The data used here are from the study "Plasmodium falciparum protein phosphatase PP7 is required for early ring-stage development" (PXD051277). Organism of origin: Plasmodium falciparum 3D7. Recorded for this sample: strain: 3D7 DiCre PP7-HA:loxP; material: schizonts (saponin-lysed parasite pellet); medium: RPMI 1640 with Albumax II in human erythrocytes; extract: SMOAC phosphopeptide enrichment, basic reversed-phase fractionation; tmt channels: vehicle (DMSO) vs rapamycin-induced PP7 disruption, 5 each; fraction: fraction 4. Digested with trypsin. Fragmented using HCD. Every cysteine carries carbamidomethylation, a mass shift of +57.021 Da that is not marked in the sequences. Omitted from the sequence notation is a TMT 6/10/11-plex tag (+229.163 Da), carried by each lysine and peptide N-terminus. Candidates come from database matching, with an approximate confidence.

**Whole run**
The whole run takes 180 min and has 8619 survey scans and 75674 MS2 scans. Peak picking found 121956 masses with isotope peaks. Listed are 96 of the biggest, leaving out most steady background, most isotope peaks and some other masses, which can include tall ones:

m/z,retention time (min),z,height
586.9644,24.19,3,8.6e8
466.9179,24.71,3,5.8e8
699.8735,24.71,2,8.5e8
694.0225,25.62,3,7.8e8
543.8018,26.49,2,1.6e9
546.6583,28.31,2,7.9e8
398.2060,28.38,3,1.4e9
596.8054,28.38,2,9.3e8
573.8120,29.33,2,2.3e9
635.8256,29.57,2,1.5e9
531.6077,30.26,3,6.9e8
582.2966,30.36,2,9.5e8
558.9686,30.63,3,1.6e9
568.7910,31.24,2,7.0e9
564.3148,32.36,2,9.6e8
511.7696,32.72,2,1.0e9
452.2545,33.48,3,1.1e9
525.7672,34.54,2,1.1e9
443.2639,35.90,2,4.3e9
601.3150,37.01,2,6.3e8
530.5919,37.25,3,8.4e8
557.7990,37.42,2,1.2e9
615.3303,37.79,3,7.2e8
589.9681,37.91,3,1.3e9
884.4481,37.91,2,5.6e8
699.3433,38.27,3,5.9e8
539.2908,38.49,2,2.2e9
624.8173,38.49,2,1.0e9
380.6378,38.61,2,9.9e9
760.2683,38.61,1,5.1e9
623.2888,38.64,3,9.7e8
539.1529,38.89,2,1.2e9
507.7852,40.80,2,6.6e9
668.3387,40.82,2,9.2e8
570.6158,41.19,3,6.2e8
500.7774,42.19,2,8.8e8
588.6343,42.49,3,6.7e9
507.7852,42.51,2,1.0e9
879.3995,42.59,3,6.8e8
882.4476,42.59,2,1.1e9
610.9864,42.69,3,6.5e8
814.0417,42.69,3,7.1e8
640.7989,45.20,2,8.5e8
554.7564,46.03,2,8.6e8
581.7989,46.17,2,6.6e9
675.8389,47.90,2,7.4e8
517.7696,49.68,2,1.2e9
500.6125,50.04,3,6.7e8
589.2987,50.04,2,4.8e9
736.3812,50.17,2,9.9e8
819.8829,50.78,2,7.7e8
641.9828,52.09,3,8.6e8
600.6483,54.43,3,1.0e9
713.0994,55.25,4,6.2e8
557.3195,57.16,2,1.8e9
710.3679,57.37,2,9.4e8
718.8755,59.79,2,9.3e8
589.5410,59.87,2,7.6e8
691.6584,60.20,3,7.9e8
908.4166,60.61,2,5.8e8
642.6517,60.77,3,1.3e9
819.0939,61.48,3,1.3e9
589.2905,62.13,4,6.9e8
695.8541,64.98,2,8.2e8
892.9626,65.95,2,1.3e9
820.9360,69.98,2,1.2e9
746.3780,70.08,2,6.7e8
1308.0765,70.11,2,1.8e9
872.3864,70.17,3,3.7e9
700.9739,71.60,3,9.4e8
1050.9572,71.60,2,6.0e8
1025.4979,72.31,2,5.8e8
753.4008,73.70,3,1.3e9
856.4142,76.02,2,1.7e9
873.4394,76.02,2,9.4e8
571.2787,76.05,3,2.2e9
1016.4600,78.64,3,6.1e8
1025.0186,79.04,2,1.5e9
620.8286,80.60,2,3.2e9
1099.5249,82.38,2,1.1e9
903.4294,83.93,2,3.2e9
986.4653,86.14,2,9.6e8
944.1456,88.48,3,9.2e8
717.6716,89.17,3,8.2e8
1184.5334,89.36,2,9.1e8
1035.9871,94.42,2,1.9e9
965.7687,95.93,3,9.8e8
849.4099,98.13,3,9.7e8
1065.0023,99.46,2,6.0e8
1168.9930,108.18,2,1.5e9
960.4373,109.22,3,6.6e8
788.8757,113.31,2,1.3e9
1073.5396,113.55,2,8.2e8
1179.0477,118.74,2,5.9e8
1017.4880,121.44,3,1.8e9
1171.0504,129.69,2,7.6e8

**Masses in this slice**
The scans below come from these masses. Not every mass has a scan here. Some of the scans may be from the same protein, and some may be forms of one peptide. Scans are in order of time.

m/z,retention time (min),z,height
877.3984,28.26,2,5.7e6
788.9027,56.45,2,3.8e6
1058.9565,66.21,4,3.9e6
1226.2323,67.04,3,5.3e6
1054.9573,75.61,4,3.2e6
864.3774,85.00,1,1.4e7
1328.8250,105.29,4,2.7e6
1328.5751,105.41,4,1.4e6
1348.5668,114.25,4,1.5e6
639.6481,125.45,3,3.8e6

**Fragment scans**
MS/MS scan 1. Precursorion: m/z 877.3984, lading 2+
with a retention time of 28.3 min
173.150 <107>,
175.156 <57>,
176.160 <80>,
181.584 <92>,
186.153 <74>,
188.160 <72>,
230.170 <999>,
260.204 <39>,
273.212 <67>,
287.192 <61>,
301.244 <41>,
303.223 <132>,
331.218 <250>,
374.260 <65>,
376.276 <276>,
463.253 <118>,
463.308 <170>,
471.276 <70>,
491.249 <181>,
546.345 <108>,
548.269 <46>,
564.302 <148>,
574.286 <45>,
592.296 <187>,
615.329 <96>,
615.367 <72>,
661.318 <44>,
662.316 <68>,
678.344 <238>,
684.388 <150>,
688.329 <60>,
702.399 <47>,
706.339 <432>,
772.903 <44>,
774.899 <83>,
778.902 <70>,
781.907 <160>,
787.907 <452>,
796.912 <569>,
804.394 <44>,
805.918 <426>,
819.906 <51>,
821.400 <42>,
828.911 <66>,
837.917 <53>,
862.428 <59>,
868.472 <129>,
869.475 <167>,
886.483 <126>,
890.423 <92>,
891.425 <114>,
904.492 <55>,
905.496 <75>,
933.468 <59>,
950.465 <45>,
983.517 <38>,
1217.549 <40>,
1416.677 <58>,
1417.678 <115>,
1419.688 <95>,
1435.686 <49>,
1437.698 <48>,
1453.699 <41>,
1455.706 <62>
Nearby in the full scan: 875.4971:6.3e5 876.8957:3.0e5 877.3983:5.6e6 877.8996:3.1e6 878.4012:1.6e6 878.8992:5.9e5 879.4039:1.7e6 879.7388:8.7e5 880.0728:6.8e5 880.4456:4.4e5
Best candidate: TCTNPSS[+79.9663]SM[+15.9949]SK (55%); else TCTNPSSS[+79.9663]M[+15.9949]SK (40%)
Same sequence; the site is what is uncertain.
From: Uncharacterized protein (PF3D7_1312800, Q8IEJ4)
Explained peaks (first sequence): y1+ at 376.276; y2+ at 463.308; b1+ at 331.218; b2+ at 491.249; b3+ at 592.296; b4+ at 706.339; b6+ at 890.423; y3-CH4SO+ at 546.345; b3-H2O+ at 574.286; b4-H2O+ at 688.329; a1+ at 303.223; a2+ at 463.253; a3+ at 564.302; a4+ at 678.344; a6+ at 862.428; tag ion at 230.170

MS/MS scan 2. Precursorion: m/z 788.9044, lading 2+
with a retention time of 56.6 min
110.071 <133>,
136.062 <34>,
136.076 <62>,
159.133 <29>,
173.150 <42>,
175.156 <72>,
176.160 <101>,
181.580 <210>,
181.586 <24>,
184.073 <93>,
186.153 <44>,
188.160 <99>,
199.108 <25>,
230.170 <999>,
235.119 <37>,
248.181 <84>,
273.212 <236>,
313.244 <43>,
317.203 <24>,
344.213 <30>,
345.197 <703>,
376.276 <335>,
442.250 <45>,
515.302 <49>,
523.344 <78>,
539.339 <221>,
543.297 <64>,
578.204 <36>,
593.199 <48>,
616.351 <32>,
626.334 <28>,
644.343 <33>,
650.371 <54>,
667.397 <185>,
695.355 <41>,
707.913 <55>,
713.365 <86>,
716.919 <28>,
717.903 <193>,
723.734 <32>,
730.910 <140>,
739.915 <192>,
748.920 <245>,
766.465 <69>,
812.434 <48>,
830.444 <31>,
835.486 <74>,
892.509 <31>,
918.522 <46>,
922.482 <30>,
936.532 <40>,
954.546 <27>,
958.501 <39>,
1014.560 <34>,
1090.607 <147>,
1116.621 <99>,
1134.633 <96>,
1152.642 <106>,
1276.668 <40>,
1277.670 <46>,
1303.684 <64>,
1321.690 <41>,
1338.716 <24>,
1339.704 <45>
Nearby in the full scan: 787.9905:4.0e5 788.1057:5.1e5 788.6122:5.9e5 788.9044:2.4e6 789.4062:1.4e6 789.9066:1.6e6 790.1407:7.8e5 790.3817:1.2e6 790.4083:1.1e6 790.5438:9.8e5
Best candidate: DPTTS[+79.9663]VQYK (98%)
From: Uncharacterized protein (PF3D7_1312800, Q8IEJ4)
Explained peaks: y1+ at 376.276; y2+ at 539.339; y3+ at 667.397; y4+ at 766.465; b1+ at 345.197; b2+ at 442.250; b3+ at 543.297; b4+ at 644.343; y3-NH3+ at 650.371; y5-H3PO4+ at 835.486; y6-H3PO4+ at 936.532; y8-H3PO4+ at 1134.633; b4-H2O+ at 626.334; b5-H3PO4+ at 713.365; b6-H3PO4+ at 812.434; a1+ at 317.203; a3+ at 515.302; a4+ at 616.351; precursor-H3PO4++ at 739.915; Imm-Y at 136.076; tag ion at 230.170

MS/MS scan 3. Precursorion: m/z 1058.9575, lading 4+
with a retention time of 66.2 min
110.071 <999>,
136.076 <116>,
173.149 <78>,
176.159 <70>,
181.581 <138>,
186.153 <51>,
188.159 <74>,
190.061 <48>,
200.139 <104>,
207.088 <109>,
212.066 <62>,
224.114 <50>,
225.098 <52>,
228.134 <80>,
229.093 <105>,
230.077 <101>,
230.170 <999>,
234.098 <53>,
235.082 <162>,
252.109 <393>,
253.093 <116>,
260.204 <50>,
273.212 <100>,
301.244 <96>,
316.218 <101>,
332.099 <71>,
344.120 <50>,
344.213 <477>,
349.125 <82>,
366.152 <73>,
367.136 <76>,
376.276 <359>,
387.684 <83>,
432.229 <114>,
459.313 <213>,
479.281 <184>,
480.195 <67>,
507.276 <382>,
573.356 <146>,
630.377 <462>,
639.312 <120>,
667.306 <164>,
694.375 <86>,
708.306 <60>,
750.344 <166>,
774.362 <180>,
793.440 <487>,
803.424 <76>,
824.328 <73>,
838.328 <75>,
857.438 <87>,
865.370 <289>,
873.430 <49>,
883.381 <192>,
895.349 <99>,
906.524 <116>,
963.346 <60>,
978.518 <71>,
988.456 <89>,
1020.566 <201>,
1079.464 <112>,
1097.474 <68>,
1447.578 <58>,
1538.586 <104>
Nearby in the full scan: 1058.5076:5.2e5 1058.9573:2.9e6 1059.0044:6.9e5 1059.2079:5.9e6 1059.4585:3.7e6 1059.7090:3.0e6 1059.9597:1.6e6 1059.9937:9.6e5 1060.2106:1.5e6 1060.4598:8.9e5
Best candidate: NYCT[+79.9663]DVDNDDDHNINDNINHNNNVNIYGNM[+15.9949]K (90%)
From: Uncharacterized protein (PF3D7_1312800, Q8IEJ4)
Explained peaks: y1+ at 376.276; y4+ at 694.375; y5+ at 857.438; b1+ at 344.213; b2+ at 507.276; b3+ at 667.306; b5+ at 963.346; y2-CH4SO+ at 459.313; y3-CH4SO+ at 573.356; y4-CH4SO+ at 630.377; y5-CH4SO+ at 793.440; y6-CH4SO+ at 906.524; y7-CH4SO+ at 1020.566; b4-H3PO4+ at 750.344; b5-H3PO4+ at 865.370; b7-H3PO4+ at 1079.464; b11-H3PO4+ at 1538.586; b12-H3PO4++ at 838.328; b13-H3PO4++ at 895.349; a1+ at 316.218; a2+ at 479.281; a3+ at 639.312; NDN internal at 344.120; NHN internal at 366.152; DHN internal at 367.136; NHNN internal at 480.195; Imm-H at 110.071; Imm-Y at 136.076; tag ion at 230.170

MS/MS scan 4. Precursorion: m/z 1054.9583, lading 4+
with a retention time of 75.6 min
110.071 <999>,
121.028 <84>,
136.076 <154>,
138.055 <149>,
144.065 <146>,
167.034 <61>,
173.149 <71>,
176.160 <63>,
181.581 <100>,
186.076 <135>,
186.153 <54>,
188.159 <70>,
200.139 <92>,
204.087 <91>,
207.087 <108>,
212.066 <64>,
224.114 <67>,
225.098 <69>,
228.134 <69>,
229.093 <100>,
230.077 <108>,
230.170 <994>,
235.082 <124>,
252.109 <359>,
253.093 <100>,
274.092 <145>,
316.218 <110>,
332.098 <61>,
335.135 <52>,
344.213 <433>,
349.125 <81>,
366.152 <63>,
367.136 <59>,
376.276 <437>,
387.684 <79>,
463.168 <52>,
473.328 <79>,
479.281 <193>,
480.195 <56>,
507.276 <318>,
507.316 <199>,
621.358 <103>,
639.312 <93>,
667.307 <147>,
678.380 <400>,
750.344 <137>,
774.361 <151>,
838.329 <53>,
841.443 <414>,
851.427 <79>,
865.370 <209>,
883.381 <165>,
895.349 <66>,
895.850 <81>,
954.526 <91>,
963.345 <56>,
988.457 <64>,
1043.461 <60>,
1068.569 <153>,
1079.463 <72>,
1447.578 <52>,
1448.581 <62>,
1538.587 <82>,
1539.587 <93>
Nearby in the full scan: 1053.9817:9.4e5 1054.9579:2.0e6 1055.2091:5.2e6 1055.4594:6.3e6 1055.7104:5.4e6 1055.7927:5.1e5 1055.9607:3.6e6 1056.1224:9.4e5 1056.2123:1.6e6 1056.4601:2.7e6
Relative to scan 3, the neutral mass is about 16.00 Da lighter. Recurring here: that scan's b1+, b2+, b3+, b5+ and y1+. Shifted by that mass: that scan's y4+ to 678.380, y5+ to 841.443.
Best candidate: NYCT[+79.9663]DVDNDDDHNINDNINHNNNVNIYGNMK (99%)
From: Uncharacterized protein (PF3D7_1312800, Q8IEJ4)
Explained peaks: y1+ at 376.276; y2+ at 507.316; y3+ at 621.358; y4+ at 678.380; y5+ at 841.443; y6+ at 954.526; y7+ at 1068.569; b1+ at 344.213; b2+ at 507.276; b3+ at 667.307; b5+ at 963.345; b4-H3PO4+ at 750.344; b5-H3PO4+ at 865.370; b7-H3PO4+ at 1079.463; b11-H3PO4+ at 1538.587; b12-H3PO4++ at 838.329; b13-H3PO4++ at 895.349; a1+ at 316.218; a2+ at 479.281; a3+ at 639.312; NI-CO internal at 200.139; HN-CO internal at 224.114; DH-CO internal at 225.098; NI internal at 228.134; NN internal at 229.093; DN internal at 230.077; HN internal at 252.109; DH internal at 253.093; YGN internal at 335.135; NHN internal at 366.152; DHN internal at 367.136; NHNN internal at 480.195; Imm-H at 110.071; Imm-Y at 136.076; tag ion at 230.170; b13-H3PO4++ isotope at 895.850; b11-H3PO4+ isotope at 1539.587

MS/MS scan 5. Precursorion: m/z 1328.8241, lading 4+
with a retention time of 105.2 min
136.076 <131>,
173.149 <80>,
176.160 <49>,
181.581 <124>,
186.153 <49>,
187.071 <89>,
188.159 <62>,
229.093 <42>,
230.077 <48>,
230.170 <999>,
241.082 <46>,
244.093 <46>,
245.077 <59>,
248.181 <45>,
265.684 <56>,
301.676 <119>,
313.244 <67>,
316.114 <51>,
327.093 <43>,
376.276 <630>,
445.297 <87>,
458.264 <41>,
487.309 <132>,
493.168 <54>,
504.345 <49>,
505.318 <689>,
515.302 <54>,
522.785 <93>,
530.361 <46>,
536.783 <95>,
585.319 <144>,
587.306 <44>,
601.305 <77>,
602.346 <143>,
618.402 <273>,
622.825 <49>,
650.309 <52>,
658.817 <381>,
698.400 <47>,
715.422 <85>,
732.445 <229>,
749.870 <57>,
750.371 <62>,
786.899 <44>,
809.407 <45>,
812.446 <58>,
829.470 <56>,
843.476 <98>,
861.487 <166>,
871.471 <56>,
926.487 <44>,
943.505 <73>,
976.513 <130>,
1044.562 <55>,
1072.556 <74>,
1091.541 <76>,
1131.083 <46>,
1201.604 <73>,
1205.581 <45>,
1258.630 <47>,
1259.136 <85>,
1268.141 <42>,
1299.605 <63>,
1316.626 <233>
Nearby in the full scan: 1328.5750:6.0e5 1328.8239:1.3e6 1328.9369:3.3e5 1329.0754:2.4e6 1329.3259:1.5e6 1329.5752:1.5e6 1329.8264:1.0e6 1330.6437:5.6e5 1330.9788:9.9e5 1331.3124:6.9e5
Best candidate: TRDINNEEDIS[+79.9663]FES[+79.9663]SKIDEAEGEEYGEDGDNNDDENIEK with an M+1 precursor (35%); else TRDINNEEDIS[+79.9663]FESS[+79.9663]KIDEAEGEEYGEDGDNNDDENIEK with an M+1 precursor (30%); else TRDINNEEDIS[+79.9663]FESSKIDEAEGEEY[+79.9663]GEDGDNNDDENIEK with an M+1 precursor (15%); else TRDINNEEDISFES[+79.9663]S[+79.9663]KIDEAEGEEYGEDGDNNDDENIEK with an M+1 precursor (5%)
Same sequence; the site is what is uncertain.
From: Uncharacterized protein (PF3D7_1312800, Q8IEJ4)
Explained peaks (first sequence): y1+ at 376.276; y2+ at 505.318; y3+ at 618.402; y4+ at 732.445; y5+ at 861.487; y6+ at 976.513; y7+ at 1091.541; y8+ at 1205.581; b3+ at 602.346; b3++ at 301.676; b5+ at 829.470; b7+ at 1072.556; b7++ at 536.783; b8+ at 1201.604; b8++ at 601.305; b9+ at 1316.626; b9++ at 658.817; y2-H2O+ at 487.309; y5-H2O+ at 843.476; b3-NH3+ at 585.319; b4-NH3+ at 698.400; b5-NH3+ at 812.446; b6-NH3+ at 926.487; b9-NH3+ at 1299.605; b9-NH3++ at 650.309; b11-H3PO4++ at 749.870; a7+ at 1044.562; EG internal at 187.071; NN internal at 229.093; DN internal at 230.077; NE internal at 244.093; ED internal at 245.077; DEA internal at 316.114; SK internal at 445.297; KIDE internal at 715.422; Imm-Y at 136.076; tag ion at 230.170; b11-H3PO4++ isotope at 750.371

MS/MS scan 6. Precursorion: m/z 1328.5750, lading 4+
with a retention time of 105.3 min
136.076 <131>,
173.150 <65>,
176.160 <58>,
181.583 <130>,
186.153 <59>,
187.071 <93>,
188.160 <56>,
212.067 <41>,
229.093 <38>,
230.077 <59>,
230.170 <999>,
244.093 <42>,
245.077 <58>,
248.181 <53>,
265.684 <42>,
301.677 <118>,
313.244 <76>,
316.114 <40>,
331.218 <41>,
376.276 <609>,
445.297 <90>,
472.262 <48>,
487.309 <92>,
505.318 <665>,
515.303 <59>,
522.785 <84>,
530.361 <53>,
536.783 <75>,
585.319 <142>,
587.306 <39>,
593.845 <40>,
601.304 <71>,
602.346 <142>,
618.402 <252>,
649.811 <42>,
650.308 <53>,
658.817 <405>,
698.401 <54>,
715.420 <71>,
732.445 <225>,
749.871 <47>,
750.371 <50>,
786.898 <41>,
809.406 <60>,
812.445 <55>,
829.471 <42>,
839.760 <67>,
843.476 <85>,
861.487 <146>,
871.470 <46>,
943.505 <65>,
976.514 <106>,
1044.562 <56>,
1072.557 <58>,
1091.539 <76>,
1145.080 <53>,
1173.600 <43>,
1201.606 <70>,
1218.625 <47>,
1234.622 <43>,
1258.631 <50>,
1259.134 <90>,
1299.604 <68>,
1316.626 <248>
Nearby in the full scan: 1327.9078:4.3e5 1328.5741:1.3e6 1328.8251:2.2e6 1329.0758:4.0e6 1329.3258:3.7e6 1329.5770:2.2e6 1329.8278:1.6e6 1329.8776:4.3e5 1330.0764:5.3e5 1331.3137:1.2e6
Best candidate: TRDINNEEDIS[+79.9663]FES[+79.9663]SKIDEAEGEEYGEDGDNNDDENIEK (35%); else TRDINNEEDIS[+79.9663]FESS[+79.9663]KIDEAEGEEYGEDGDNNDDENIEK (30%); else TRDINNEEDIS[+79.9663]FESSKIDEAEGEEY[+79.9663]GEDGDNNDDENIEK (15%); else TRDINNEEDISFES[+79.9663]S[+79.9663]KIDEAEGEEYGEDGDNNDDENIEK (5%)
Same sequence; the site is what is uncertain.
From: Uncharacterized protein (PF3D7_1312800, Q8IEJ4)
Explained peaks (first sequence): y1+ at 376.276; y2+ at 505.318; y3+ at 618.402; y4+ at 732.445; y5+ at 861.487; y6+ at 976.514; y7+ at 1091.539; b1+ at 331.218; b3+ at 602.346; b3++ at 301.677; b5+ at 829.471; b6++ at 472.262; b7+ at 1072.557; b7++ at 536.783; b8+ at 1201.606; b8++ at 601.304; b9+ at 1316.626; b9++ at 658.817; y2-H2O+ at 487.309; y5-H2O+ at 843.476; b3-NH3+ at 585.319; b4-NH3+ at 698.401; b5-NH3+ at 812.445; b9-NH3+ at 1299.604; b9-H2O++ at 649.811; b9-NH3++ at 650.308; b11-H3PO4++ at 749.871; a7+ at 1044.562; a8+ at 1173.600; EG internal at 187.071; NN internal at 229.093; DN internal at 230.077; NE internal at 244.093; ED internal at 245.077; DEA internal at 316.114; SK internal at 445.297; KIDE internal at 715.420; Imm-Y at 136.076; tag ion at 230.170; b11-H3PO4++ isotope at 750.371

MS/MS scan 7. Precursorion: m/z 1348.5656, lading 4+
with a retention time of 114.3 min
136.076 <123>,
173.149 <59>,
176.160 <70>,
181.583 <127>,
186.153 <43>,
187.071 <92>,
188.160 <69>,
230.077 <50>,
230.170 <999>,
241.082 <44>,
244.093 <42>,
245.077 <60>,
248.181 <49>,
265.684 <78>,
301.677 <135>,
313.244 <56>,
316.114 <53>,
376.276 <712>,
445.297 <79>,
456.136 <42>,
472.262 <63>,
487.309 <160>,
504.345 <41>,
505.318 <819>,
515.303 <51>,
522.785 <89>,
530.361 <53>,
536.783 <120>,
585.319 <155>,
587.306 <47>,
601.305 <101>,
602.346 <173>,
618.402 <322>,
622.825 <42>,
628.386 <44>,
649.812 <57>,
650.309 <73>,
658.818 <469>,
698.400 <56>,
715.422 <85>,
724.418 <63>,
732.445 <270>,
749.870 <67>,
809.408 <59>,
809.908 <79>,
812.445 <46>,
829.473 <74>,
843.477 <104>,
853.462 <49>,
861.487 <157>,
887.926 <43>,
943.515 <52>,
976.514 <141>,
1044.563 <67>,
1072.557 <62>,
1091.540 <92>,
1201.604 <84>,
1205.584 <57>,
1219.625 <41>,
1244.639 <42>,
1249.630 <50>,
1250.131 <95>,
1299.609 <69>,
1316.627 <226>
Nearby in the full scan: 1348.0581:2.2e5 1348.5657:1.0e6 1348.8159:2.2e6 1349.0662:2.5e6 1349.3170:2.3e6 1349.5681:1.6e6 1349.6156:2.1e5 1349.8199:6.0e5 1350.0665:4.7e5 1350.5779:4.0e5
Best candidate: TRDINNEEDIS[+79.9663]FES[+79.9663]S[+79.9663]KIDEAEGEEYGEDGDNNDDENIEK (35%); else TRDINNEEDIS[+79.9663]FESS[+79.9663]KIDEAEGEEY[+79.9663]GEDGDNNDDENIEK (25%); else TRDINNEEDIS[+79.9663]FES[+79.9663]SKIDEAEGEEY[+79.9663]GEDGDNNDDENIEK (25%)
Same sequence; the site is what is uncertain.
From: Uncharacterized protein (PF3D7_1312800, Q8IEJ4)
Explained peaks (first sequence): y1+ at 376.276; y2+ at 505.318; y3+ at 618.402; y4+ at 732.445; y5+ at 861.487; y6+ at 976.514; y7+ at 1091.540; y8+ at 1205.584; b3+ at 602.346; b3++ at 301.677; b5+ at 829.473; b6+ at 943.515; b6++ at 472.262; b7+ at 1072.557; b7++ at 536.783; b8+ at 1201.604; b8++ at 601.305; b9+ at 1316.627; b9++ at 658.818; y2-H2O+ at 487.309; y5-H2O+ at 843.477; b3-NH3+ at 585.319; b4-NH3+ at 698.400; b5-NH3+ at 812.445; b9-NH3+ at 1299.609; b9-H2O++ at 649.812; b9-NH3++ at 650.309; b11-H3PO4++ at 749.870; b13-H3PO4++ at 887.926; a7+ at 1044.563; EG internal at 187.071; DN internal at 230.077; NE internal at 244.093; ED internal at 245.077; DEA internal at 316.114; KIDE internal at 715.422; Imm-Y at 136.076; tag ion at 230.170

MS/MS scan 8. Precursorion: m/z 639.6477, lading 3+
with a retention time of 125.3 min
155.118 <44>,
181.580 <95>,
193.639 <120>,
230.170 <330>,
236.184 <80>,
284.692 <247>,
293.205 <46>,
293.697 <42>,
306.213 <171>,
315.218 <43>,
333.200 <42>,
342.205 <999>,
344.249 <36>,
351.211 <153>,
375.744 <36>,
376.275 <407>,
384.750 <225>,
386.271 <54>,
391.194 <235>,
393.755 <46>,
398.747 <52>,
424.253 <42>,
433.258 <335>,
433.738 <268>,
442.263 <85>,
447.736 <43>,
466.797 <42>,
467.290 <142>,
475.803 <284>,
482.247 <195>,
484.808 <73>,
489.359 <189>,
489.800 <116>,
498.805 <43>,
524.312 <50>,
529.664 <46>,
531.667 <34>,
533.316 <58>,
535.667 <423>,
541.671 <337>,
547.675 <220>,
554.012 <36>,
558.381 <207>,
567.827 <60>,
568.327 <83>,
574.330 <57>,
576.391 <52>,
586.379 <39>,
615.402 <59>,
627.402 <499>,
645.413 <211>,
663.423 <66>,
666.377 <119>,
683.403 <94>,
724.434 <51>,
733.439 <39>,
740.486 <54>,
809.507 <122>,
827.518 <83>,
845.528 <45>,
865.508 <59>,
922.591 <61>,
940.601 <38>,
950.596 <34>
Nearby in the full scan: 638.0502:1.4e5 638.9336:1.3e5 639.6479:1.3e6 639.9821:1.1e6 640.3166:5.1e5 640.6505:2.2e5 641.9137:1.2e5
Best candidate: RIS[+79.9663]DIS[+79.9663]LS[+79.9663]SLK (65%); else RIS[+79.9663]DIS[+79.9663]LSS[+79.9663]LK (25%)
Same sequence; the site is what is uncertain.
From: Uncharacterized protein (PF3D7_1312800, Q8IEJ4)
Explained peaks (first sequence): y1+ at 376.275; y2+ at 489.359; y3+ at 576.391; b1+ at 386.271; b1++ at 193.639; b4++ at 391.194; b5++ at 447.736; y3-H2O+ at 558.381; y4-H3PO4+ at 645.413; b3-H3PO4++ at 284.692; b4-H3PO4+ at 683.403; b4-H3PO4++ at 342.205; b5-H3PO4++ at 398.747; b6-H3PO4++ at 482.247; tag ion at 230.170

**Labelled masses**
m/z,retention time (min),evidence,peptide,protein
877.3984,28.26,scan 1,TCTNPSS[+79.9663]SM[+15.9949]SK (site uncertain),Uncharacterized protein (Q8IEJ4)
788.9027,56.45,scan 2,DPTTS[+79.9663]VQYK,Uncharacterized protein (Q8IEJ4)
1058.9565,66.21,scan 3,NYCT[+79.9663]DVDNDDDHNINDNINHNNNVNIYGNM[+15.9949]K,Uncharacterized protein (Q8IEJ4)
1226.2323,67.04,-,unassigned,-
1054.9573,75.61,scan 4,NYCT[+79.9663]DVDNDDDHNINDNINHNNNVNIYGNMK,Uncharacterized protein (Q8IEJ4)
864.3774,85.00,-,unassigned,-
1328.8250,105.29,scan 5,TRDINNEEDIS[+79.9663]FES[+79.9663]SKIDEAEGEEYGEDGDNNDDENIEK with an M+1 precursor (site uncertain),Uncharacterized protein (Q8IEJ4)
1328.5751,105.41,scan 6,TRDINNEEDIS[+79.9663]FES[+79.9663]SKIDEAEGEEYGEDGDNNDDENIEK (site uncertain),Uncharacterized protein (Q8IEJ4)
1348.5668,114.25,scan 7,TRDINNEEDIS[+79.9663]FES[+79.9663]S[+79.9663]KIDEAEGEEYGEDGDNNDDENIEK (site uncertain),Uncharacterized protein (Q8IEJ4)
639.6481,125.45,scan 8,RIS[+79.9663]DIS[+79.9663]LS[+79.9663]SLK (site uncertain),Uncharacterized protein (Q8IEJ4)

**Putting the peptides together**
- Scans 1, 2, 3, 4, 5, 6, 7 and 8: 5 peptides of Uncharacterized protein (PF3D7_1312800, Q8IEJ4). These scans cover residues 553-583, 719-729, 1181-1189, 1382-1392 and 1395-1433 of its 2361 residues.